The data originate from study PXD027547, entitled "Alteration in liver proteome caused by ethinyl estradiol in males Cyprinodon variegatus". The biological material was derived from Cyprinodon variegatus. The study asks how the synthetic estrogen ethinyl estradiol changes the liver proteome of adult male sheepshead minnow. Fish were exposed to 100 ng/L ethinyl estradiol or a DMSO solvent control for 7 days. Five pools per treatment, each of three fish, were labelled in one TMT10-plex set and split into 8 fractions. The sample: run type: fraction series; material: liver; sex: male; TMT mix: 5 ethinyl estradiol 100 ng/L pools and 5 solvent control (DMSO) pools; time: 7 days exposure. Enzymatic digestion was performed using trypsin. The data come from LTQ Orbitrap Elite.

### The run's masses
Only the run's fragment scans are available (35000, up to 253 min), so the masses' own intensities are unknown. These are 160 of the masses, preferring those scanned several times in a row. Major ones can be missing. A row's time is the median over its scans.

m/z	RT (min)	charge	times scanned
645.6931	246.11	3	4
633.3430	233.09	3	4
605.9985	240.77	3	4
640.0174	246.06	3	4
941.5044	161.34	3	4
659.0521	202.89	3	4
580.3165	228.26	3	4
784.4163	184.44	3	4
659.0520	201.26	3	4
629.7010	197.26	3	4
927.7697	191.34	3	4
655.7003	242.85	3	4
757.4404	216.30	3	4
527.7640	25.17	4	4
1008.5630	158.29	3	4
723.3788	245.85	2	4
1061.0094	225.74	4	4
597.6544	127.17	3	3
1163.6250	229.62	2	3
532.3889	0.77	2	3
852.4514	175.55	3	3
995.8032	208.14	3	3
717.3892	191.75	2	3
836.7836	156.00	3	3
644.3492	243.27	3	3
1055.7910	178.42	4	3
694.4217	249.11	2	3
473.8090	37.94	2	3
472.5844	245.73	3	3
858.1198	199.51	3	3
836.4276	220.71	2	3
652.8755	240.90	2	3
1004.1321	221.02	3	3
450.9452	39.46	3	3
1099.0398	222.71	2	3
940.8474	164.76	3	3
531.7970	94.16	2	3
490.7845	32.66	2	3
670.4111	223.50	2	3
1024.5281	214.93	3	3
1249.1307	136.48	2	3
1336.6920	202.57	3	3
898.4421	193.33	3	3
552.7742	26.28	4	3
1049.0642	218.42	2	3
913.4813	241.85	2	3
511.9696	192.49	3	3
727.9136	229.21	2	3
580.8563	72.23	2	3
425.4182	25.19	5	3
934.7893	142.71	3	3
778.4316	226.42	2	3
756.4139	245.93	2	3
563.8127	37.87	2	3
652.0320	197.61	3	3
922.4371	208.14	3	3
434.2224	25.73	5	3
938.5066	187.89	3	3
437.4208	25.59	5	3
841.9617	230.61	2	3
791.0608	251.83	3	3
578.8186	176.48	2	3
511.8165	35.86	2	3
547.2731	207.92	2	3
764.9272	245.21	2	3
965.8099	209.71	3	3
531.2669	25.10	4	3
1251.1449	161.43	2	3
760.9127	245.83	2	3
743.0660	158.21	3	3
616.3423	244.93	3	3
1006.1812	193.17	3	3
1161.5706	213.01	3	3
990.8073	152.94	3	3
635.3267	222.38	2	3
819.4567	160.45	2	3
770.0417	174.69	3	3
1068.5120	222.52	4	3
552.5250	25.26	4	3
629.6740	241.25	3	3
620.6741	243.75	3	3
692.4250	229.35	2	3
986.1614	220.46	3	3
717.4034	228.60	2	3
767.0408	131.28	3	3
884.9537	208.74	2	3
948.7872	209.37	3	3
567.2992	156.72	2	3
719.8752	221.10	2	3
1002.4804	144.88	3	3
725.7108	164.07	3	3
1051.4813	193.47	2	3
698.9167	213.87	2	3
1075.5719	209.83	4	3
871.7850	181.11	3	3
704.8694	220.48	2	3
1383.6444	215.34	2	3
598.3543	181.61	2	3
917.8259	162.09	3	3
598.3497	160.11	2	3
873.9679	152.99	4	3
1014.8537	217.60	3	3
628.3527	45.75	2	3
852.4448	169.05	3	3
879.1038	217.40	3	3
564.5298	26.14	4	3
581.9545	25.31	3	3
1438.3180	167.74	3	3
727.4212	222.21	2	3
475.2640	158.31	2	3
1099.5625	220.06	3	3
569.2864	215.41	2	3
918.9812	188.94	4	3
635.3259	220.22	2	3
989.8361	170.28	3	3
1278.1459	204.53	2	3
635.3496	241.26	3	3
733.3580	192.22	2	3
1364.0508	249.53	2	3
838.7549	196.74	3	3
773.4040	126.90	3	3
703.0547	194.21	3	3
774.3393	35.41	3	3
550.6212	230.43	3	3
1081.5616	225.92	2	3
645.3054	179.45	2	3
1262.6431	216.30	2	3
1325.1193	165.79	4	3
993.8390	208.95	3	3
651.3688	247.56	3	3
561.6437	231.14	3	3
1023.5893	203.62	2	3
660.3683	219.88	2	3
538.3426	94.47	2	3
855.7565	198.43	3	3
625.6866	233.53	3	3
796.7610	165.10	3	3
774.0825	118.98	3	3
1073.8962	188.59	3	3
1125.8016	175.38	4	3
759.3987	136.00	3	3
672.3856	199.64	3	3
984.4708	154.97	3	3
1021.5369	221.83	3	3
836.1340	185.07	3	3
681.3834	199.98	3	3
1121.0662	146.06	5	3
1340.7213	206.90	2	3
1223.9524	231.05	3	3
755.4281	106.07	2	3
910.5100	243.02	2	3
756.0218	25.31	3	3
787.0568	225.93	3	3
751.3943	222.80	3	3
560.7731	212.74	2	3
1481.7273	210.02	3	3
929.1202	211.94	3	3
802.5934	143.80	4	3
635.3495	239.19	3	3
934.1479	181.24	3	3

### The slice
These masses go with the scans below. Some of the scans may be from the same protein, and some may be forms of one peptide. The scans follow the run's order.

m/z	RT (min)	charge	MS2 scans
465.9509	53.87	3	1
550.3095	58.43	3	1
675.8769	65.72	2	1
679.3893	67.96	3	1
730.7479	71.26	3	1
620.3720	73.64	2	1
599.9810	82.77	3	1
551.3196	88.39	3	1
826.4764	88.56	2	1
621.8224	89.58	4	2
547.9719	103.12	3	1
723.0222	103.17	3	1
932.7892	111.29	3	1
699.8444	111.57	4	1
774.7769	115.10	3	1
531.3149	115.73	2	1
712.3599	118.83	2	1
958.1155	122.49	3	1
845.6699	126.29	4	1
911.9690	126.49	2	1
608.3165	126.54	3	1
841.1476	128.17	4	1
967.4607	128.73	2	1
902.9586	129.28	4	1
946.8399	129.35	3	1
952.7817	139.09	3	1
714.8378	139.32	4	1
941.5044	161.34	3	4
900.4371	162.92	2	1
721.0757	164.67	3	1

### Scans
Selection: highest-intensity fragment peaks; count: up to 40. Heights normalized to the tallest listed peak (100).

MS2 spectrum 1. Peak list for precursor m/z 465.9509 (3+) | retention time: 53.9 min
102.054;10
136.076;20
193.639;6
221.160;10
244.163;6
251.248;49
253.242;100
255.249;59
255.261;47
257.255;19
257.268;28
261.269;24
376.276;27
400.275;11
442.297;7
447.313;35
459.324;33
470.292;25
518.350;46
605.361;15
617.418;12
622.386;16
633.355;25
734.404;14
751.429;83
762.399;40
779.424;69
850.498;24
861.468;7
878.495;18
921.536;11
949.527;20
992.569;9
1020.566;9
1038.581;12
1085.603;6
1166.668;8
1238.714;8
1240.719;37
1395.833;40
Fragment assignments: {"376.276": "y1", "447.313": "y2", "518.350": "y3", "617.418": "y4", "193.639": "b1(2+)", "244.163": "b2(2+)", "779.424": "b4", "878.495": "b5", "949.527": "b6", "1020.566": "b7", "992.569": "y7-18", "470.292": "b2-17", "633.355": "b3-17", "762.399": "b4-17", "861.468": "b5-17", "459.324": "a2", "622.386": "a3", "751.429": "a4", "850.498": "a5", "921.536": "a6", "1395.833": "p", "102.054": "immonium E", "136.076": "immonium Y"}
Assignment: [TMT6plex]-RTYEVAAK[TMT6plex]
Probability correct: 99%
Protein: Si:ch211-117n7.7 (A0A3Q2DRQ7)

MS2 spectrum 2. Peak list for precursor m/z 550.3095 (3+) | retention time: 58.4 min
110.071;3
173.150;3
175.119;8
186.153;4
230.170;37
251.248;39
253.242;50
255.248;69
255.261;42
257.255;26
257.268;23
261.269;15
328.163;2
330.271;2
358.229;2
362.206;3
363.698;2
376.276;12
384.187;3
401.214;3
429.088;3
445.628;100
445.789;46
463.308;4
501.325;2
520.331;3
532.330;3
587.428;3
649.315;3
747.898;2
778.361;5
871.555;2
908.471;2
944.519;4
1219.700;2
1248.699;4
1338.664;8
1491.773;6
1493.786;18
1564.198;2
Fragment assignments: {"175.119": "y1", "401.214": "y3", "871.555": "y5", "649.315": "b4", "778.361": "b5", "1248.699": "b7", "384.187": "y3-17", "362.206": "a1", "230.170": "cleaved tag"}
Assignment: [TMT6plex]-C[Carbamidomethyl]STAELK[TMT6plex]PER
Probability correct: 90%
Protein: Homogentisate 1,2-dioxygenase (A0A3Q2CKA6)

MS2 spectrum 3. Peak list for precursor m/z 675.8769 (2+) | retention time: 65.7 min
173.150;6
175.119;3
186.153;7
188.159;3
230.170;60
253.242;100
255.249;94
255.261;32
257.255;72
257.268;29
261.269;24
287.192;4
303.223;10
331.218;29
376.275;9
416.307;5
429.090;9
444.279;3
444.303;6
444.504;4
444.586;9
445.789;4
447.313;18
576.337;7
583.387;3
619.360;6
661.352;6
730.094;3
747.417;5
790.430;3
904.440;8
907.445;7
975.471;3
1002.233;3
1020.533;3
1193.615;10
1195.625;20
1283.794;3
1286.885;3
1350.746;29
Fragment assignments: {"376.275": "y1", "447.313": "y2", "619.360": "y4", "747.417": "y6", "907.445": "y7", "1020.533": "y8", "331.218": "b1", "444.303": "b2", "661.352": "b4", "904.440": "b7", "975.471": "b8", "303.223": "a1", "416.307": "a2", "576.337": "a3", "1350.746": "p", "230.170": "cleaved tag"}
Assignment: [TMT6plex]-TIC[Carbamidomethyl]GAGDAK[TMT6plex]
Probability correct: 99%
Protein: Homogentisate 1,2-dioxygenase (A0A3Q2CKA6)

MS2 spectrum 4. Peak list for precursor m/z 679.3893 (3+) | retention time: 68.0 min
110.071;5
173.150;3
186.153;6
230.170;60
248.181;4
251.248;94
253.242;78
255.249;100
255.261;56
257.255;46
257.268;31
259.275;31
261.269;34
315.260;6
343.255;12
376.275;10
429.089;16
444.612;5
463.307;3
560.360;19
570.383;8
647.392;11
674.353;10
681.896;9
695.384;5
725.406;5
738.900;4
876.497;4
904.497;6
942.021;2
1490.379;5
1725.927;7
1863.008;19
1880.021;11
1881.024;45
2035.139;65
Fragment assignments: {"376.275": "y1", "463.307": "y2", "560.360": "y3", "647.392": "y4", "876.497": "y6", "681.896": "y8(2+)", "343.255": "b1", "674.353": "b4", "695.384": "b8(2+)", "738.900": "b9(2+)", "315.260": "a1", "230.170": "cleaved tag"}
Assignment: [TMT6plex]-LSEDEK[TMT6plex]TQSPSK[TMT6plex]
Probability correct: 90%
Protein: Adenosine kinase (A0A3Q2DBL2)

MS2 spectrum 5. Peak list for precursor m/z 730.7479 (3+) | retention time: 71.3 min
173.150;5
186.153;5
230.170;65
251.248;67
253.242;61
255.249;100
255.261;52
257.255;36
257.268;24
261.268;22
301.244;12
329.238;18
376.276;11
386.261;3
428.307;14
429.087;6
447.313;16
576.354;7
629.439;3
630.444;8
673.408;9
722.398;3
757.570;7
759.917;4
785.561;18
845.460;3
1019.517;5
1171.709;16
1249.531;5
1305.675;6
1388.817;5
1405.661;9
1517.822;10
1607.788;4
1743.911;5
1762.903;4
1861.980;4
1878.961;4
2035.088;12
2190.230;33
Fragment assignments: {"376.276": "y1", "447.313": "y2", "576.354": "y3", "673.408": "y4", "845.460": "y6", "1019.517": "y8", "1405.661": "y12", "1762.903": "y13", "1861.980": "y14", "329.238": "b1", "428.307": "b2", "785.561": "b3", "1171.709": "b7", "1517.822": "b11", "1743.911": "b13", "722.398": "b10-17(2+)", "301.244": "a1", "757.570": "a3", "2190.230": "p", "230.170": "cleaved tag"}
Assignment: [TMT6plex]-VVK[TMT6plex]PSSDSSDGPEAK[TMT6plex]
Probability correct: 99%
Protein: SUMO-activating enzyme subunit 1 (A0A3Q2CPI2)

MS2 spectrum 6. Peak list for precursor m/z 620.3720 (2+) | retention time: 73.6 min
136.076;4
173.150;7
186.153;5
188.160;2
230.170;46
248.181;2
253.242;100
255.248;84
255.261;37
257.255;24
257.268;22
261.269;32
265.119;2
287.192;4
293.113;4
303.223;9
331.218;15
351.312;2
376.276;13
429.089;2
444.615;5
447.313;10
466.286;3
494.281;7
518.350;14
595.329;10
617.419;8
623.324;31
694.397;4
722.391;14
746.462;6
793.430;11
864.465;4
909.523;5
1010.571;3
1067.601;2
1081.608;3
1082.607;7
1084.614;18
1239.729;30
Relative to scan 1, the neutral mass is about 156.10 Da lighter. Shared peaks include scan 1's y1, y2, y3 and y4. Shifted by that mass: that scan's b4 to 623.324 (b3 here), b5 to 722.391 (b4 here), b6 to 793.430 (b5 here), b7 to 864.465 (b6 here).
Fragment assignments: {"376.276": "y1", "447.313": "y2", "518.350": "y3", "617.419": "y4", "746.462": "y5", "909.523": "y6", "331.218": "b1", "494.281": "b2", "623.324": "b3", "722.391": "b4", "793.430": "b5", "864.465": "b6", "303.223": "a1", "466.286": "a2", "595.329": "a3", "694.397": "a4", "1239.729": "p", "136.076": "immonium Y", "230.170": "cleaved tag"}
Assignment: [TMT6plex]-TYEVAAK[TMT6plex]
Probability correct: 99%
Protein: Si:ch211-117n7.7 (A0A3Q2DRQ7)

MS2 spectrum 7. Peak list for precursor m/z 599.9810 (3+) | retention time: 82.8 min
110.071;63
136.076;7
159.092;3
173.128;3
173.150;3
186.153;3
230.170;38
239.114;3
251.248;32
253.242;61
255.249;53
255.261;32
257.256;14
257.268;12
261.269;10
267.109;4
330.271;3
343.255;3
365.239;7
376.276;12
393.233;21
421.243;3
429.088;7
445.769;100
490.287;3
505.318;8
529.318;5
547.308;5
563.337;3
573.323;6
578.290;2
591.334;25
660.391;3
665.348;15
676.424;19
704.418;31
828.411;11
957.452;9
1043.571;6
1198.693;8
Fragment assignments: {"376.276": "y1", "505.318": "y2", "665.348": "y3", "828.411": "y4", "957.452": "y5", "393.233": "b1", "490.287": "b2", "591.334": "b3", "704.418": "b4", "421.243": "b5(2+)", "573.323": "b3-18", "365.239": "a1", "563.337": "a3", "676.424": "a4", "578.290": "PTLHE internal", "110.071": "immonium H", "136.076": "immonium Y", "230.170": "cleaved tag"}
Assignment: [TMT6plex]-YPTLHEYC[Carbamidomethyl]EK[TMT6plex]
Probability correct: 99%
Protein: Alanine--glyoxylate aminotransferase 2, mitochondrial (A0A3Q2D6X2)

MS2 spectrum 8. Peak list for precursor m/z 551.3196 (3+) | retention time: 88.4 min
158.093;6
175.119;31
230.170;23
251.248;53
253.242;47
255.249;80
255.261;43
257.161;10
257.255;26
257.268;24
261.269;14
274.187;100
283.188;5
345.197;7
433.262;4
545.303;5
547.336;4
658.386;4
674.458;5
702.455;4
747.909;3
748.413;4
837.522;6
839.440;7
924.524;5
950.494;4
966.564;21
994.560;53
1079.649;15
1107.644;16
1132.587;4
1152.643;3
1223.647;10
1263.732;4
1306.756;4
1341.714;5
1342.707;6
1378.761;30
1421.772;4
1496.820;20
Fragment assignments: {"175.119": "y1", "274.187": "y2", "545.303": "y5", "658.386": "y6", "950.494": "y8", "345.197": "b1", "702.455": "b2", "433.262": "b3(2+)", "994.560": "b4", "1107.644": "b5", "1263.732": "b7", "1378.761": "b8", "158.093": "y1-17", "257.161": "y2-17", "674.458": "a2", "837.522": "a3", "966.564": "a4", "1079.649": "a5", "230.170": "cleaved tag"}
Assignment: [TMT6plex]-DK[TMT6plex]YEIVGDVR
Probability correct: 99%
Protein: Alanine--glyoxylate aminotransferase 2, mitochondrial (A0A3Q2D6X2)

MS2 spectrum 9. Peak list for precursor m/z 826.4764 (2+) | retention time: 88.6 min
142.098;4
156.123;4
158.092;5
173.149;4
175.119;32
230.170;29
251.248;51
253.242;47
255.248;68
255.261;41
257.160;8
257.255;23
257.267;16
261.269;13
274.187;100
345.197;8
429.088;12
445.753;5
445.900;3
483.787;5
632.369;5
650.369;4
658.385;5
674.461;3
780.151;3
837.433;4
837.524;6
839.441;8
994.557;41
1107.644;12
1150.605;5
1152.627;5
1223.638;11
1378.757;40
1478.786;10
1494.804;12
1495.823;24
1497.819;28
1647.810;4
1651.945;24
Same neutral mass as scan 8, at another charge and at about the same time. Recurring here: scan 8's b1, b4, b5, b8, y1, y2 and y6.
Fragment assignments: {"175.119": "y1", "274.187": "y2", "658.385": "y6", "345.197": "b1", "994.557": "b4", "1107.644": "b5", "632.369": "b7(2+)", "1378.757": "b8", "158.092": "y1-17", "257.160": "y2-17", "674.461": "a2", "837.524": "a3", "1651.945": "p", "650.369": "K[TMT6plex]YE internal", "230.170": "cleaved tag"}
Assignment: [TMT6plex]-DK[TMT6plex]YEIVGDVR
Probability correct: 99%
Protein: Alanine--glyoxylate aminotransferase 2, mitochondrial (A0A3Q2D6X2)

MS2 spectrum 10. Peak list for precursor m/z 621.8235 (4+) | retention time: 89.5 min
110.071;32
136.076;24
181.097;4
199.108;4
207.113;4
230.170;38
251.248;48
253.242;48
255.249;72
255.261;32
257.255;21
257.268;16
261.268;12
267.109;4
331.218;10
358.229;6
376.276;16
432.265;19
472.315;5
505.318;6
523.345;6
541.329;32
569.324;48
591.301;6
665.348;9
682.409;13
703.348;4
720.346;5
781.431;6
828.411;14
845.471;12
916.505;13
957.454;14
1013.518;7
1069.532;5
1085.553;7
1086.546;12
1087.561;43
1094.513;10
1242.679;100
Against scan 7, this peptide measures about 686.34 Da heavier. Shared peaks include scan 7's y1, y2, y3, y4 and y5.
Fragment assignments: {"376.276": "y1", "505.318": "y2", "665.348": "y3", "828.411": "y4", "957.454": "y5", "1094.513": "y6", "703.348": "y9(2+)", "331.218": "b1", "432.265": "b2", "569.324": "b3", "682.409": "b4", "845.471": "b5", "916.505": "b6", "541.329": "a3", "110.071": "immonium H", "136.076": "immonium Y", "230.170": "cleaved tag"}
Assignment: [TMT6plex]-TTHIYAYPTLHEYC[Carbamidomethyl]EK[TMT6plex]
Probability correct: 99%
Protein: Alanine--glyoxylate aminotransferase 2, mitochondrial (A0A3Q2D6X2)

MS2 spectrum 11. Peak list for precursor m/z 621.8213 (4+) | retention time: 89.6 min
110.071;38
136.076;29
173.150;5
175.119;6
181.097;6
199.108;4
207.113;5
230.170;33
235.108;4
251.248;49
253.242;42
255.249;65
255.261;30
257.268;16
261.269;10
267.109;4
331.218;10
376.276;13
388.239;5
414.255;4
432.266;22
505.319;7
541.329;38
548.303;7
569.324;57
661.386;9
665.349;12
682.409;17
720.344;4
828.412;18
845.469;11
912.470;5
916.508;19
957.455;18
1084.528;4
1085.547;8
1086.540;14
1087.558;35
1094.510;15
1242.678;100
Same precursor as scan 10 and at about the same time. Recurring here: that scan's b5, b6, y1, y2, y3, y4, y5 and y6.
Fragment assignments: {"376.276": "y1", "505.319": "y2", "665.349": "y3", "828.412": "y4", "957.455": "y5", "1094.510": "y6", "331.218": "b1", "432.266": "b2", "569.324": "b3", "682.409": "b4", "845.469": "b5", "916.508": "b6", "414.255": "b2-18", "541.329": "a3", "181.097": "PT-18 internal", "199.108": "PT internal", "207.113": "YA-28 internal", "235.108": "YA internal", "267.109": "HE internal", "110.071": "immonium H", "136.076": "immonium Y", "230.170": "cleaved tag"}
Assignment: [TMT6plex]-TTHIYAYPTLHEYC[Carbamidomethyl]EK[TMT6plex]
Probability correct: 99%
Protein: Alanine--glyoxylate aminotransferase 2, mitochondrial (A0A3Q2D6X2)

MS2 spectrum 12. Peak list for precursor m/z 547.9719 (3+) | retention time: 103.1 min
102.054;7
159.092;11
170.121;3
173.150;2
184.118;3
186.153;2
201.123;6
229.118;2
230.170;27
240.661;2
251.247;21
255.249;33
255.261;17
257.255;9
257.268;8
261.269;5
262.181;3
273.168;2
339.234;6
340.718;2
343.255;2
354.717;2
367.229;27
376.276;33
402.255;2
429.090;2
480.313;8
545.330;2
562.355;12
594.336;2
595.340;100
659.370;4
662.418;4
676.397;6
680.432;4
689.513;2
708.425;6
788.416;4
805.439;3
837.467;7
Fragment assignments: {"376.276": "y1", "562.355": "y2", "676.397": "y3", "805.439": "y4", "367.229": "b1", "184.118": "b1(2+)", "480.313": "b2", "240.661": "b2(2+)", "595.340": "b3", "708.425": "b4", "354.717": "b4(2+)", "837.467": "b5", "545.330": "y2-17", "273.168": "y2-17(2+)", "659.370": "y3-17", "788.416": "y4-17", "339.234": "a1", "680.432": "a4", "201.123": "LD-28 internal", "229.118": "LD internal", "102.054": "immonium E", "159.092": "immonium W", "230.170": "cleaved tag"}
Assignment: [TMT6plex]-HLDLEENWK[TMT6plex]
Probability correct: 99%
Protein: Adenosine kinase (A0A3Q2DBL2)

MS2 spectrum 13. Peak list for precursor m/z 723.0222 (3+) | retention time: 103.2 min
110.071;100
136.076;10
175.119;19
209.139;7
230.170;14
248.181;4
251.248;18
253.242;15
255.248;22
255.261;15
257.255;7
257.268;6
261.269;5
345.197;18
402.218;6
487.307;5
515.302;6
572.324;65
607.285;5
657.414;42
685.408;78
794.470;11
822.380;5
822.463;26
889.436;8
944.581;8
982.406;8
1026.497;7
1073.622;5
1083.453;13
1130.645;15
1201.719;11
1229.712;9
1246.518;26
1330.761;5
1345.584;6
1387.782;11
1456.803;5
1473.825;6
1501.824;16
Fragment assignments: {"175.119": "y1", "607.285": "y5", "822.380": "y7", "982.406": "y8", "1083.453": "y9", "1246.518": "y10", "1345.584": "y11", "345.197": "b1", "402.218": "b2", "515.302": "b3", "572.324": "b4", "685.408": "b5", "822.463": "b6", "487.307": "a3", "657.414": "a5", "794.470": "a6", "110.071": "immonium H", "136.076": "immonium Y", "230.170": "cleaved tag"}
Assignment: [TMT6plex]-N[Deamidated]GIGIHVYTC[Carbamidomethyl]NTSMVDR
Probability correct: 99%
Protein: Homogentisate 1,2-dioxygenase (A0A3Q2CKA6)

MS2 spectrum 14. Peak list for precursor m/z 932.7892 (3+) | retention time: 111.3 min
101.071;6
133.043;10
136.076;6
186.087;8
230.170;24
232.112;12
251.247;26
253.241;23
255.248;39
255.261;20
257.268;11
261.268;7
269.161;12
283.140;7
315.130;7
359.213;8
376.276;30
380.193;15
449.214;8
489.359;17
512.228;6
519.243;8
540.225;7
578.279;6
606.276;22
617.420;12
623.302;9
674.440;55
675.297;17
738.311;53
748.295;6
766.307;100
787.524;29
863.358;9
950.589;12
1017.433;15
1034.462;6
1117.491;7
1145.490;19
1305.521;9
Fragment assignments: {"376.276": "y1", "489.359": "y2", "617.420": "y3", "674.440": "y4", "787.524": "y5", "950.589": "y6", "359.213": "b1", "519.243": "b2", "606.276": "b3", "766.307": "b4", "863.358": "b5", "1017.433": "b7", "1145.490": "b8", "1305.521": "b9", "748.295": "b4-18", "578.279": "a3", "738.311": "a4", "1117.491": "a8", "186.087": "GQ internal", "283.140": "PGQ internal", "315.130": "ANE internal", "380.193": "PPGQ internal", "540.225": "PPGQC[Carbamidomethyl] internal", "101.071": "immonium Q", "133.043": "immonium C(cam)", "136.076": "immonium Y", "230.170": "cleaved tag"}
Assignment: [TMT6plex]-EC[Carbamidomethyl]SC[Carbamidomethyl]PPGQC[Carbamidomethyl]VANEQYIGQLK[TMT6plex]
Probability correct: 99%
Protein: Alanine--glyoxylate aminotransferase 2, mitochondrial (A0A3Q2D6X2)

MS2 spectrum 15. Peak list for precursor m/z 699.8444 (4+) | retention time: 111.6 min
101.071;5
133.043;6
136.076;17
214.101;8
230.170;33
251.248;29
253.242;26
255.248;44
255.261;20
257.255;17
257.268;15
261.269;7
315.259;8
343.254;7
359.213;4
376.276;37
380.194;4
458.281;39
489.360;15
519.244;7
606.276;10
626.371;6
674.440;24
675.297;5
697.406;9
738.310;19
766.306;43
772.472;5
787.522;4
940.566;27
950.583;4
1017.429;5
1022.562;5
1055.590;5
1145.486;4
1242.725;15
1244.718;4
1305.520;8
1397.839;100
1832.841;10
Same neutral mass as scan 14, in a different charge state and at about the same time. Recurring here: that scan's b7, b8, b9, y1, y2, y4, y5 and y6.
Fragment assignments: {"376.276": "y1", "489.360": "y2", "674.440": "y4", "787.522": "y5", "950.583": "y6", "359.213": "b1", "519.244": "b2", "606.276": "b3", "766.306": "b4", "1017.429": "b7", "1145.486": "b8", "1305.520": "b9", "738.310": "a4", "380.194": "PPGQ internal", "101.071": "immonium Q", "133.043": "immonium C(cam)", "136.076": "immonium Y", "230.170": "cleaved tag"}
Assignment: [TMT6plex]-EC[Carbamidomethyl]SC[Carbamidomethyl]PPGQC[Carbamidomethyl]VANEQYIGQLK[TMT6plex]
Probability correct: 99%
Protein: Alanine--glyoxylate aminotransferase 2, mitochondrial (A0A3Q2D6X2)

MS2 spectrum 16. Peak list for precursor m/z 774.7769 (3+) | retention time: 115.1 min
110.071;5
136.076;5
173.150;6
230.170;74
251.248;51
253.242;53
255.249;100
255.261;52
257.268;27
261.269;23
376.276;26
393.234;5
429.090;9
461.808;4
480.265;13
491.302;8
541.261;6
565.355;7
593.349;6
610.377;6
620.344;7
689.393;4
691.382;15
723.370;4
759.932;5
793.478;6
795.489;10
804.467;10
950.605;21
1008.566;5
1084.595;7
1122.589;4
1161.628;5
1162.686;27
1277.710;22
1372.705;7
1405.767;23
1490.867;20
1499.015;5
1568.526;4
Fragment assignments: {"376.276": "y1", "491.302": "y2", "620.344": "y3", "691.382": "y4", "804.467": "y5", "1372.705": "y10", "393.234": "b1", "480.265": "b2", "593.349": "b3", "950.605": "b4", "1162.686": "b6", "1277.710": "b7", "1405.767": "b8", "759.932": "b9(2+)", "565.355": "a3", "136.076": "immonium Y", "230.170": "cleaved tag"}
Assignment: [TMT6plex]-YSLK[TMT6plex]PN[Deamidated]DQILAEDK[TMT6plex]
Probability correct: 98%
Protein: Adenosine kinase (A0A3Q2DBL2)

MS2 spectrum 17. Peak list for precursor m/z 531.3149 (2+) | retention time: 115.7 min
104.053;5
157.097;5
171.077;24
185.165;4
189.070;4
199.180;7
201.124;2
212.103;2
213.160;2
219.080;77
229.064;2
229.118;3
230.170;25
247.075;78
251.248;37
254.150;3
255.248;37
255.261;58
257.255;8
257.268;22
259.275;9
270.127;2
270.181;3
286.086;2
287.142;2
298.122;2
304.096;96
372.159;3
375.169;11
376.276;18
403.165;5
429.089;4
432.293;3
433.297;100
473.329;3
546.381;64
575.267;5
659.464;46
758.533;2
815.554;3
Fragment assignments: {"376.276": "y1", "433.297": "y2", "546.381": "y3", "659.464": "y4", "758.533": "y5", "815.554": "y6", "247.075": "b2", "304.096": "b3", "403.165": "b4", "229.064": "b2-18", "286.086": "b3-18", "219.080": "a2", "375.169": "a4", "157.097": "GV internal", "185.165": "VL-28 internal", "189.070": "MG internal", "213.160": "VL internal", "270.181": "GVL internal", "104.053": "immonium M", "230.170": "cleaved tag"}
Assignment: DMGVLIGK[TMT6plex]
Probability correct: 99%
Protein: Alanine--glyoxylate aminotransferase 2, mitochondrial (A0A3Q2D6X2)

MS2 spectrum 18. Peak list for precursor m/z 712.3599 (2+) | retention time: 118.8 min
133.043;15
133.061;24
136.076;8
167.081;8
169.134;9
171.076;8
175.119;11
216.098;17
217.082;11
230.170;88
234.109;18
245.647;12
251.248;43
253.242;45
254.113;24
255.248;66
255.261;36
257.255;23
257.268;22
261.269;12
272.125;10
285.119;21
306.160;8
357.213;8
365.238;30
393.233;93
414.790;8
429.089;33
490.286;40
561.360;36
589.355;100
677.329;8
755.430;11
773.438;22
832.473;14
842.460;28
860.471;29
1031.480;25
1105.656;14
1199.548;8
Fragment assignments: {"133.061": "y1", "234.109": "y2", "1031.480": "y10", "393.233": "b1", "490.286": "b2", "589.355": "b3", "773.438": "b5", "860.471": "b6", "216.098": "y2-18", "217.082": "y2-17", "755.430": "b5-18", "842.460": "b6-18", "365.238": "a1", "561.360": "a3", "832.473": "a6", "254.113": "PSS-18 internal", "272.125": "PSS internal", "133.043": "immonium C(cam)", "136.076": "immonium Y", "230.170": "cleaved tag"}
Assignment: [TMT6plex]-YPVPSSLGC[Carbamidomethyl]TN
Probability correct: 99%
Protein: Alanine--glyoxylate aminotransferase 2, mitochondrial (A0A3Q2D6X2)

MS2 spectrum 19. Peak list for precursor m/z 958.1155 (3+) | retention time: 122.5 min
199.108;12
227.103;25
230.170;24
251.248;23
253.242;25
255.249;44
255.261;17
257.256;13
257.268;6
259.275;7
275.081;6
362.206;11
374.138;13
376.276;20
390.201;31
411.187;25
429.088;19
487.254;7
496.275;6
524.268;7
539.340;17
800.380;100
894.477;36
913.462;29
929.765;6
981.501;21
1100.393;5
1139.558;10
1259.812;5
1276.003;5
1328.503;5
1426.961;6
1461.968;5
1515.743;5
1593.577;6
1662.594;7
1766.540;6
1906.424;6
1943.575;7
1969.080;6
Fragment assignments: {"376.276": "y1", "539.340": "y2", "894.477": "y5", "981.501": "y6", "390.201": "b1", "487.254": "b2", "800.380": "b5", "913.462": "b6", "1139.558": "b8", "362.206": "a1", "199.108": "PT internal", "227.103": "PE internal", "275.081": "C[Carbamidomethyl]N internal", "374.138": "PEM[Oxidation] internal", "411.187": "PPTD internal", "524.268": "PPTDI internal", "230.170": "cleaved tag"}
Assignment: [TMT6plex]-C[Carbamidomethyl]PPTDIPEM[Oxidation]PSC[Carbamidomethyl]NFSPEEYK[TMT6plex]
Probability correct: 90%
Protein: Alanine--glyoxylate aminotransferase 2, mitochondrial (A0A3Q2D6X2)

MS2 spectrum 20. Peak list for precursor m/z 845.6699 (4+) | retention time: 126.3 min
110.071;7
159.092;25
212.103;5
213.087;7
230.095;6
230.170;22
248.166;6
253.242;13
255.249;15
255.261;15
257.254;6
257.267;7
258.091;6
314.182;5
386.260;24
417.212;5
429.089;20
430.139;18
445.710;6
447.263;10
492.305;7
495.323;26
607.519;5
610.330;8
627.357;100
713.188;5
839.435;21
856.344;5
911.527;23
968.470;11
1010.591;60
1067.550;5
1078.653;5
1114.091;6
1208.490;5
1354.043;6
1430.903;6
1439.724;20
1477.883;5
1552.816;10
Fragment assignments: {"627.357": "y5", "314.182": "y5(2+)", "839.435": "y7", "968.470": "y8", "1067.550": "y9", "495.323": "b2", "248.166": "b2(2+)", "911.527": "b6", "1010.591": "b7", "1439.724": "b11", "1552.816": "b12", "610.330": "y5-17", "447.263": "b6-18(2+)", "212.103": "PN internal", "213.087": "PD internal", "230.095": "PC[Carbamidomethyl]-28 internal", "258.091": "PC[Carbamidomethyl] internal", "417.212": "PFTA internal", "430.139": "PC[Carbamidomethyl]GD internal", "110.071": "immonium H", "159.092": "immonium W", "230.170": "cleaved tag"}
Assignment: HK[TMT6plex]PFTAVPC[Carbamidomethyl]GDLTETWNEVEPDPNQLR
Probability correct: 90%
Protein: Homogentisate 1,2-dioxygenase (A0A3Q2CKA6)

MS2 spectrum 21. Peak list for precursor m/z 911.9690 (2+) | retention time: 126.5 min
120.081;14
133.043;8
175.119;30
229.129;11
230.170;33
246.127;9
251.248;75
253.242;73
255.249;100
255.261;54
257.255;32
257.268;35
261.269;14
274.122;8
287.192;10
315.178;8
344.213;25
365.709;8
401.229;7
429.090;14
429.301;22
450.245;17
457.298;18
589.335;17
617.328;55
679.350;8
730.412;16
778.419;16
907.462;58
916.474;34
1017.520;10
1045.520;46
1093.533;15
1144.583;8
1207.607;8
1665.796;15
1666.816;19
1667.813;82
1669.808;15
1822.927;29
Fragment assignments: {"175.119": "y1", "450.245": "y4", "679.350": "y6", "778.419": "y7", "907.462": "y8", "1093.533": "y10", "287.192": "b1", "344.213": "b2", "457.298": "b3", "617.328": "b4", "730.412": "b5", "916.474": "b7", "1045.520": "b8", "1144.583": "b9", "229.129": "y2-17", "429.301": "a3", "589.335": "a4", "1017.520": "a8", "1822.927": "p", "120.081": "immonium F", "133.043": "immonium C(cam)", "230.170": "cleaved tag"}
Assignment: [TMT6plex]-GGLC[Carbamidomethyl]IADEVQTGFAR
Probability correct: 99%
Protein: Alanine--glyoxylate aminotransferase 2, mitochondrial (A0A3Q2D6X2)

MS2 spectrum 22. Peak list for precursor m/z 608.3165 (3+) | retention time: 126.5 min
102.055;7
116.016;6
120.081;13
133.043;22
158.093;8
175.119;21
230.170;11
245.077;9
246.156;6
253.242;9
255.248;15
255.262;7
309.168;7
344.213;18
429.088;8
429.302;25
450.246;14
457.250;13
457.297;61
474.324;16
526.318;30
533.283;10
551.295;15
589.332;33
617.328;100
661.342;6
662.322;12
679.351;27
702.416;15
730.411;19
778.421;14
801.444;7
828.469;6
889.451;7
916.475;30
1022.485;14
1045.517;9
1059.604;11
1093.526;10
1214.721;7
The same neutral mass as scan 21, at another charge and at about the same time. Recurring here: scan 21's b5, b7, b8, y1, y4, y6, y7 and y10.
Fragment assignments: {"175.119": "y1", "246.156": "y2", "450.246": "y4", "551.295": "y5", "679.351": "y6", "778.421": "y7", "1022.485": "y9", "1093.526": "y10", "344.213": "b2", "457.297": "b3", "617.328": "b4", "730.411": "b5", "801.444": "b6", "916.475": "b7", "1045.517": "b8", "158.093": "y1-17", "533.283": "y5-18", "661.342": "y6-18", "662.322": "y6-17", "889.451": "y8-18", "429.302": "a3", "589.332": "a4", "702.416": "a5", "245.077": "DE internal", "102.055": "immonium E", "120.081": "immonium F", "133.043": "immonium C(cam)", "230.170": "cleaved tag"}
Assignment: [TMT6plex]-GGLC[Carbamidomethyl]IADEVQTGFAR
Probability correct: 99%
Protein: Alanine--glyoxylate aminotransferase 2, mitochondrial (A0A3Q2D6X2)

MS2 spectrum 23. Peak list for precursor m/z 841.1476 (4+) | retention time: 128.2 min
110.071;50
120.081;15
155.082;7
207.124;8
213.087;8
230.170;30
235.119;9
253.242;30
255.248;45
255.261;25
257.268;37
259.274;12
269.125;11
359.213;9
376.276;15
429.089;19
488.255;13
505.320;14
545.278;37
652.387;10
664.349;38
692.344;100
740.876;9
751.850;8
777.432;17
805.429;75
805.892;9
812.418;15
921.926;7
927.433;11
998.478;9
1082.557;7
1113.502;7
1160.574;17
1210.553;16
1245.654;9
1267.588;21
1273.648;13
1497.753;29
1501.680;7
Fragment assignments: {"376.276": "y1", "505.320": "y2", "652.387": "y3", "812.418": "y4", "927.433": "y5", "998.478": "y6", "1113.502": "y7", "1210.553": "y8", "1267.588": "y9", "1501.680": "y11", "359.213": "b1", "488.255": "b2", "545.278": "b3", "692.344": "b4", "805.429": "b5", "1160.574": "b10", "1273.648": "b11", "1497.753": "b13", "805.892": "b14-18(2+)", "921.926": "b16-18(2+)", "664.349": "a4", "777.432": "a5", "155.082": "PG internal", "207.124": "PH-28 internal", "213.087": "PD internal", "235.119": "PH internal", "269.125": "PGGG internal", "110.071": "immonium H", "120.081": "immonium F", "230.170": "cleaved tag"}
Assignment: [TMT6plex]-EEGFLPGGGSLHSMMTPHGPDADC[Carbamidomethyl]FEK[TMT6plex]
Probability correct: 99%
Protein: Homogentisate 1,2-dioxygenase (A0A3Q2CKA6)

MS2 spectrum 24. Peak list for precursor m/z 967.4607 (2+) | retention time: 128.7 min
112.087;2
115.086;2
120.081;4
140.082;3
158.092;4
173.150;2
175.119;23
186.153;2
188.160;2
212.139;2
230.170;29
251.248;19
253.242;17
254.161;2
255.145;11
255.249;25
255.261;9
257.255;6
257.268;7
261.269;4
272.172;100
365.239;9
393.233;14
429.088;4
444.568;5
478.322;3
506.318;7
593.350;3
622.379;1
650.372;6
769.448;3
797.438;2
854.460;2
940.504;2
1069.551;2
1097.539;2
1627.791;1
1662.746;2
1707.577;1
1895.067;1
Fragment assignments: {"175.119": "y1", "272.172": "y2", "393.233": "b1", "506.318": "b2", "593.350": "b3", "650.372": "b4", "797.438": "b5", "854.460": "b6", "1097.539": "b8", "1662.746": "b13", "158.092": "y1-17", "254.161": "y2-18", "255.145": "y2-17", "365.239": "a1", "478.322": "a2", "622.379": "a4", "769.448": "a5", "1069.551": "a8", "112.087": "immonium R-17", "120.081": "immonium F", "230.170": "cleaved tag"}
Assignment: [TMT6plex]-YLSGFGNEFSSEDPR
Probability correct: 99%
Protein: Homogentisate 1,2-dioxygenase (A0A3Q2CKA6)

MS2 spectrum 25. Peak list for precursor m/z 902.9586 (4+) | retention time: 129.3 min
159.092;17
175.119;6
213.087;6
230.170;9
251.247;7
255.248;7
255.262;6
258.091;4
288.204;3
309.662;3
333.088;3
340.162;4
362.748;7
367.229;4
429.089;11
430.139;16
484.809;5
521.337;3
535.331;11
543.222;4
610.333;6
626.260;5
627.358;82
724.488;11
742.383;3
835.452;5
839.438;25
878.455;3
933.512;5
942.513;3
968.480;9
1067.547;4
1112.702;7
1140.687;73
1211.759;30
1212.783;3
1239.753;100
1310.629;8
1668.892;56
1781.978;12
Compared with scan 20, the neutral mass is about 229.15 Da heavier. Shared peaks include that scan's y5, y7, y8 and y9. Shifted by that mass, divided by the ion's charge: that scan's b2 to 724.488, b2(2+) to 362.748, b6 to 1140.687, b7 to 1239.753, b11 to 1668.892.
Fragment assignments: {"175.119": "y1", "288.204": "y2", "627.358": "y5", "742.383": "y6", "839.438": "y7", "968.480": "y8", "1067.547": "y9", "1310.629": "y11", "367.229": "b1", "724.488": "b2", "362.748": "b2(2+)", "484.809": "b4(2+)", "535.331": "b5(2+)", "1140.687": "b6", "1239.753": "b7", "1668.892": "b11", "1781.978": "b12", "610.333": "y5-17", "933.512": "b13-17(2+)", "1112.702": "a6", "1211.759": "a7", "213.087": "PD internal", "258.091": "PC[Carbamidomethyl] internal", "333.088": "C[Carbamidomethyl]GD internal", "340.162": "PNQ internal", "430.139": "PC[Carbamidomethyl]GD internal", "543.222": "PC[Carbamidomethyl]GDL internal", "159.092": "immonium W", "230.170": "cleaved tag"}
Assignment: [TMT6plex]-HK[TMT6plex]PFTAVPC[Carbamidomethyl]GDLTETWNEVEPDPNQLR
Probability correct: 99%
Protein: Homogentisate 1,2-dioxygenase (A0A3Q2CKA6)

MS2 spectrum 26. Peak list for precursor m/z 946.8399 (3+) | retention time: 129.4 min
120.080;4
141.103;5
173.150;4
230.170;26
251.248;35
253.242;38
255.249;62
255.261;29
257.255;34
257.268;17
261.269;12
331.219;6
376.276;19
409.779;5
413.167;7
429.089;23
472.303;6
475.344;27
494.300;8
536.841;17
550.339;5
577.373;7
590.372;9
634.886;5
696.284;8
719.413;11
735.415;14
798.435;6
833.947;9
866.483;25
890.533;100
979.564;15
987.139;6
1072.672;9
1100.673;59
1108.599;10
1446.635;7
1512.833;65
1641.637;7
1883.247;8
Fragment assignments: {"376.276": "y1", "475.344": "y2", "590.372": "y3", "719.413": "y4", "866.483": "y5", "979.564": "y6", "1108.599": "y7", "331.219": "b1", "890.533": "b4", "494.300": "b5(2+)", "1100.673": "b6", "634.886": "b8(2+)", "1512.833": "b10", "1072.672": "a6", "413.167": "PAED internal", "120.080": "immonium F", "230.170": "cleaved tag"}
Assignment: [TMT6plex]-TSK[TMT6plex]DPLPAEDM[Oxidation]AEIFEDVK[TMT6plex]
Probability correct: 99%
Protein: Alanine--glyoxylate aminotransferase 2, mitochondrial (A0A3Q2D6X2)

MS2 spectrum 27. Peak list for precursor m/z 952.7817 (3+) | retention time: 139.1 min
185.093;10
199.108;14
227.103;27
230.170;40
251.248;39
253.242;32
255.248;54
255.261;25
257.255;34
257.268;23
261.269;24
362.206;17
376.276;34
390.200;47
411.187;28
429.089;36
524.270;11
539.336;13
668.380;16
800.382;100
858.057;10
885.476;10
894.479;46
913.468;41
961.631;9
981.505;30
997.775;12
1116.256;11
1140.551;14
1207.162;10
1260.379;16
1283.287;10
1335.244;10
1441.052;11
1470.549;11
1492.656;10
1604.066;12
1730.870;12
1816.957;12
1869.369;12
Relative to scan 19, this peptide measures about 16.00 Da lighter. Recurring here: that scan's b1, b5, b6, y1, y2, y5 and y6.
Fragment assignments: {"376.276": "y1", "539.336": "y2", "668.380": "y3", "894.479": "y5", "981.505": "y6", "390.200": "b1", "800.382": "b5", "913.468": "b6", "362.206": "a1", "411.187": "PPTD internal", "524.270": "PPTDI internal", "230.170": "cleaved tag"}
Assignment: [TMT6plex]-C[Carbamidomethyl]PPTDIPEMPSC[Carbamidomethyl]NFSPEEYK[TMT6plex]
Probability correct: 90%
Protein: Alanine--glyoxylate aminotransferase 2, mitochondrial (A0A3Q2D6X2)

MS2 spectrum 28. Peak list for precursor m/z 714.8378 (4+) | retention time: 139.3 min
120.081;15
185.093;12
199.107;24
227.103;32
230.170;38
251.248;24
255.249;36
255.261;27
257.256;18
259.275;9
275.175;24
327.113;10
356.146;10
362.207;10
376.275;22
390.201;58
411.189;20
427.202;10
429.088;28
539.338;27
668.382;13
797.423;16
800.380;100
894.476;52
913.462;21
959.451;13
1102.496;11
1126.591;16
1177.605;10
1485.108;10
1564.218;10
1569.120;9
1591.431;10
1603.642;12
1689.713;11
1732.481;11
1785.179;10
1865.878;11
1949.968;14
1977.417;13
The same neutral mass as scan 27, in a different charge state and at about the same time. Shared peaks include scan 27's b1, b5, b6, y1, y2, y3 and y5.
Fragment assignments: {"376.275": "y1", "539.338": "y2", "668.382": "y3", "797.423": "y4", "894.476": "y5", "390.201": "b1", "800.380": "b5", "913.462": "b6", "362.207": "a1", "185.093": "PS internal", "199.107": "PT internal", "227.103": "PE internal", "356.146": "PEE internal", "411.189": "PPTD internal", "120.081": "immonium F", "230.170": "cleaved tag"}
Assignment: [TMT6plex]-C[Carbamidomethyl]PPTDIPEMPSC[Carbamidomethyl]NFSPEEYK[TMT6plex]
Probability correct: 90%
Protein: Alanine--glyoxylate aminotransferase 2, mitochondrial (A0A3Q2D6X2)

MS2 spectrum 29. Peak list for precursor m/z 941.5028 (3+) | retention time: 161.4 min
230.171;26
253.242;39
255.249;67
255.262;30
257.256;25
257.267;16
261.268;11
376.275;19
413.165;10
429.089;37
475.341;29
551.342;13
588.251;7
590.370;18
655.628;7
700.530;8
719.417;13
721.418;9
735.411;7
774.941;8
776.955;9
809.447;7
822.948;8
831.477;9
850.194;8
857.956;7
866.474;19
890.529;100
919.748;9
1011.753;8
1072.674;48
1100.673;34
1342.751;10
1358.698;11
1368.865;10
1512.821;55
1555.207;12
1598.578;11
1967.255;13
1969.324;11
Compared with scan 26, the neutral mass is about 16.01 Da lighter. Recurring here: scan 26's b4, b6, b10, y1, y2, y3, y4 and y5.
Fragment assignments: {"376.275": "y1", "475.341": "y2", "590.370": "y3", "719.417": "y4", "866.474": "y5", "890.529": "b4", "1100.673": "b6", "1512.821": "b10", "857.956": "b12(2+)", "1072.674": "a6", "413.165": "PAED internal", "230.171": "cleaved tag"}
Assignment: [TMT6plex]-TSK[TMT6plex]DPLPAEDMAEIFEDVK[TMT6plex]
Probability correct: 90%
Protein: Alanine--glyoxylate aminotransferase 2, mitochondrial (A0A3Q2D6X2)

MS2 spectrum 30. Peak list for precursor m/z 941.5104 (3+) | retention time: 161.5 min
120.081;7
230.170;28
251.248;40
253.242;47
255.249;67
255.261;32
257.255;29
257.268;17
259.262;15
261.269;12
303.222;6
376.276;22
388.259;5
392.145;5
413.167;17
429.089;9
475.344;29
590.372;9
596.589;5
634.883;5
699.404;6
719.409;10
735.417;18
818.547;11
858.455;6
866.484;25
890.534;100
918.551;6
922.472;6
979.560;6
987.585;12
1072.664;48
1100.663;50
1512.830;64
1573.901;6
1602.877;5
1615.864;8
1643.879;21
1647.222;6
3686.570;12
The same precursor as scan 29 and at about the same time. Shared peaks include scan 29's b4, b6, b10, y1, y2, y3, y4 and y5.
Fragment assignments: {"376.276": "y1", "475.344": "y2", "590.372": "y3", "719.409": "y4", "866.484": "y5", "979.560": "y6", "388.259": "b3(2+)", "890.534": "b4", "987.585": "b5", "1100.663": "b6", "634.883": "b8(2+)", "699.404": "b9(2+)", "1512.830": "b10", "1643.879": "b11", "922.472": "b13(2+)", "303.222": "a1", "392.145": "FED internal", "413.167": "PAED internal", "120.081": "immonium F", "230.170": "cleaved tag"}
Assignment: [TMT6plex]-TSK[TMT6plex]DPLPAEDMAEIFEDVK[TMT6plex]
Probability correct: 99%
Protein: Alanine--glyoxylate aminotransferase 2, mitochondrial (A0A3Q2D6X2)

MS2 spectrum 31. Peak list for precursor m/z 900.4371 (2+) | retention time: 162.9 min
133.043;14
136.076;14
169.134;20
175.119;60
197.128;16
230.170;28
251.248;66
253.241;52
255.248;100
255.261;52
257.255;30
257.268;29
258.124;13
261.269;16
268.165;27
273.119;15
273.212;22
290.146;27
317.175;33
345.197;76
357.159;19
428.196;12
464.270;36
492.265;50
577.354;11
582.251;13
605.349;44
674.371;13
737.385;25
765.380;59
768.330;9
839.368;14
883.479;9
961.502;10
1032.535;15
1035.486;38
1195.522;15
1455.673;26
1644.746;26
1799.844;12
Fragment assignments: {"175.119": "y1", "290.146": "y2", "582.251": "y4", "768.330": "y5", "839.368": "y6", "1035.486": "y8", "1195.522": "y9", "1455.673": "y11", "345.197": "b1", "492.265": "b2", "605.349": "b3", "765.380": "b4", "961.502": "b6", "1032.535": "b7", "273.119": "y2-17", "464.270": "a2", "577.354": "a3", "737.385": "a4", "169.134": "PV-28 internal", "197.128": "PV internal", "258.124": "AW internal", "268.165": "PVA internal", "357.159": "C[Carbamidomethyl]PV internal", "428.196": "C[Carbamidomethyl]PVA internal", "133.043": "immonium C(cam)", "136.076": "immonium Y", "230.170": "cleaved tag"}
Assignment: [TMT6plex]-DFLC[Carbamidomethyl]PVAWYEDR
Probability correct: 99%
Protein: Homogentisate 1,2-dioxygenase (A0A3Q2CKA6)

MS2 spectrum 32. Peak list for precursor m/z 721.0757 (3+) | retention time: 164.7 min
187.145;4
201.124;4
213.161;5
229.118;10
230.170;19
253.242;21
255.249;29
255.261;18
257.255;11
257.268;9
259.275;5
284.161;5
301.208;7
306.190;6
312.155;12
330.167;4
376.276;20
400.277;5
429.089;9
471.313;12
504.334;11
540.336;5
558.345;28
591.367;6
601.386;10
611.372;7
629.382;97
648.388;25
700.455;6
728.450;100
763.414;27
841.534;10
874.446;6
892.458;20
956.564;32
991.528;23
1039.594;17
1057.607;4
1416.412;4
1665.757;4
Fragment assignments: {"376.276": "y1", "504.334": "y2", "591.367": "y3", "648.388": "y4", "763.414": "y5", "892.458": "y6", "991.528": "y7", "301.208": "b1", "400.277": "b2", "471.313": "b3", "558.345": "b4", "629.382": "b5", "728.450": "b6", "841.534": "b7", "956.564": "b8", "1057.607": "b9", "874.446": "y6-18", "540.336": "b4-18", "611.372": "b5-18", "1039.594": "b9-18", "601.386": "a5", "700.455": "a6", "201.124": "LD-28 internal", "213.161": "VL internal", "229.118": "LD internal", "312.155": "LDT-18 internal", "330.167": "LDT internal", "230.170": "cleaved tag"}
Assignment: [TMT6plex]-AVASAVLDTIVEDGSQK[TMT6plex]
Probability correct: 99%
Protein: Alanine--glyoxylate aminotransferase 2, mitochondrial (A0A3Q2D6X2)

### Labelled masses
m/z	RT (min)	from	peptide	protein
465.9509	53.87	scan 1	[TMT6plex]-RTYEVAAK[TMT6plex]	Si:ch211-117n7.7 (A0A3Q2DRQ7)
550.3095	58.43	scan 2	[TMT6plex]-C[Carbamidomethyl]STAELK[TMT6plex]PER	Homogentisate 1,2-dioxygenase (A0A3Q2CKA6)
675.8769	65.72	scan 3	[TMT6plex]-TIC[Carbamidomethyl]GAGDAK[TMT6plex]	Homogentisate 1,2-dioxygenase (A0A3Q2CKA6)
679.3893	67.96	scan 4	[TMT6plex]-LSEDEK[TMT6plex]TQSPSK[TMT6plex]	Adenosine kinase (A0A3Q2DBL2)
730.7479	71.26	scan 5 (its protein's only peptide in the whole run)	[TMT6plex]-VVK[TMT6plex]PSSDSSDGPEAK[TMT6plex]	SUMO-activating enzyme subunit 1 (A0A3Q2CPI2) (rests on one peptide)
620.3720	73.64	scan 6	[TMT6plex]-TYEVAAK[TMT6plex]	Si:ch211-117n7.7 (A0A3Q2DRQ7)
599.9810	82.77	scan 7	[TMT6plex]-YPTLHEYC[Carbamidomethyl]EK[TMT6plex]	Alanine--glyoxylate aminotransferase 2, mitochondrial (A0A3Q2D6X2)
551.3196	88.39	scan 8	[TMT6plex]-DK[TMT6plex]YEIVGDVR	Alanine--glyoxylate aminotransferase 2, mitochondrial (A0A3Q2D6X2)
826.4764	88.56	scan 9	[TMT6plex]-DK[TMT6plex]YEIVGDVR	Alanine--glyoxylate aminotransferase 2, mitochondrial (A0A3Q2D6X2)
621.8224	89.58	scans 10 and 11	[TMT6plex]-TTHIYAYPTLHEYC[Carbamidomethyl]EK[TMT6plex]	Alanine--glyoxylate aminotransferase 2, mitochondrial (A0A3Q2D6X2)
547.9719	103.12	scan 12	[TMT6plex]-HLDLEENWK[TMT6plex]	Adenosine kinase (A0A3Q2DBL2)
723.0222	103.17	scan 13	[TMT6plex]-N[Deamidated]GIGIHVYTC[Carbamidomethyl]NTSMVDR	Homogentisate 1,2-dioxygenase (A0A3Q2CKA6)
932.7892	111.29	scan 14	[TMT6plex]-EC[Carbamidomethyl]SC[Carbamidomethyl]PPGQC[Carbamidomethyl]VANEQYIGQLK[TMT6plex]	Alanine--glyoxylate aminotransferase 2, mitochondrial (A0A3Q2D6X2)
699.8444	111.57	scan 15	[TMT6plex]-EC[Carbamidomethyl]SC[Carbamidomethyl]PPGQC[Carbamidomethyl]VANEQYIGQLK[TMT6plex]	Alanine--glyoxylate aminotransferase 2, mitochondrial (A0A3Q2D6X2)
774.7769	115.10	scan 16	[TMT6plex]-YSLK[TMT6plex]PN[Deamidated]DQILAEDK[TMT6plex]	Adenosine kinase (A0A3Q2DBL2)
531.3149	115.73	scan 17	DMGVLIGK[TMT6plex]	Alanine--glyoxylate aminotransferase 2, mitochondrial (A0A3Q2D6X2)
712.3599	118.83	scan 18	[TMT6plex]-YPVPSSLGC[Carbamidomethyl]TN	Alanine--glyoxylate aminotransferase 2, mitochondrial (A0A3Q2D6X2)
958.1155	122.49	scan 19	[TMT6plex]-C[Carbamidomethyl]PPTDIPEM[Oxidation]PSC[Carbamidomethyl]NFSPEEYK[TMT6plex]	Alanine--glyoxylate aminotransferase 2, mitochondrial (A0A3Q2D6X2)
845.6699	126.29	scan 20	HK[TMT6plex]PFTAVPC[Carbamidomethyl]GDLTETWNEVEPDPNQLR	Homogentisate 1,2-dioxygenase (A0A3Q2CKA6)
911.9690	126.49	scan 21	[TMT6plex]-GGLC[Carbamidomethyl]IADEVQTGFAR	Alanine--glyoxylate aminotransferase 2, mitochondrial (A0A3Q2D6X2)
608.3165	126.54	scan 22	[TMT6plex]-GGLC[Carbamidomethyl]IADEVQTGFAR	Alanine--glyoxylate aminotransferase 2, mitochondrial (A0A3Q2D6X2)
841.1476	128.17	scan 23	[TMT6plex]-EEGFLPGGGSLHSMMTPHGPDADC[Carbamidomethyl]FEK[TMT6plex]	Homogentisate 1,2-dioxygenase (A0A3Q2CKA6)
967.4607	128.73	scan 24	[TMT6plex]-YLSGFGNEFSSEDPR	Homogentisate 1,2-dioxygenase (A0A3Q2CKA6)
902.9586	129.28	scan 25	[TMT6plex]-HK[TMT6plex]PFTAVPC[Carbamidomethyl]GDLTETWNEVEPDPNQLR	Homogentisate 1,2-dioxygenase (A0A3Q2CKA6)
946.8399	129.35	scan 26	[TMT6plex]-TSK[TMT6plex]DPLPAEDM[Oxidation]AEIFEDVK[TMT6plex]	Alanine--glyoxylate aminotransferase 2, mitochondrial (A0A3Q2D6X2)
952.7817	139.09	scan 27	[TMT6plex]-C[Carbamidomethyl]PPTDIPEMPSC[Carbamidomethyl]NFSPEEYK[TMT6plex]	Alanine--glyoxylate aminotransferase 2, mitochondrial (A0A3Q2D6X2)
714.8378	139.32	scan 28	[TMT6plex]-C[Carbamidomethyl]PPTDIPEMPSC[Carbamidomethyl]NFSPEEYK[TMT6plex]	Alanine--glyoxylate aminotransferase 2, mitochondrial (A0A3Q2D6X2)
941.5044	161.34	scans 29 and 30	[TMT6plex]-TSK[TMT6plex]DPLPAEDMAEIFEDVK[TMT6plex]	Alanine--glyoxylate aminotransferase 2, mitochondrial (A0A3Q2D6X2)
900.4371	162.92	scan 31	[TMT6plex]-DFLC[Carbamidomethyl]PVAWYEDR	Homogentisate 1,2-dioxygenase (A0A3Q2CKA6)
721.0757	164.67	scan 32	[TMT6plex]-AVASAVLDTIVEDGSQK[TMT6plex]	Alanine--glyoxylate aminotransferase 2, mitochondrial (A0A3Q2D6X2)

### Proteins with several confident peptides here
- Scans 1 and 6: 2 peptides of Si:ch211-117n7.7 (A0A3Q2DRQ7). These scans cover residues 239-246 of its 286 residues.
- Scans 2, 3, 13, 20, 23, 24, 25 and 31: 7 peptides of Homogentisate 1,2-dioxygenase (A0A3Q2CKA6). These scans cover residues 6-20, 70-96, 118-126, 129-145, 226-237 and 354-390 of its 443 residues.
- Scans 4, 12 and 16: 3 peptides of Adenosine kinase (A0A3Q2DBL2). These scans cover residues 13-24, 57-70 and 175-183 of its 371 residues.
- Scans 7, 8, 9, 10, 11, 14, 15, 17, 18, 19, 21, 22, 26, 27, 28, 29, 30 and 32: 10 peptides of Alanine--glyoxylate aminotransferase 2, mitochondrial (A0A3Q2D6X2). These scans cover residues 44-63, 143-158, 221-231, 257-276, 320-334, 394-410, 428-437 and 452-478 of its 517 residues.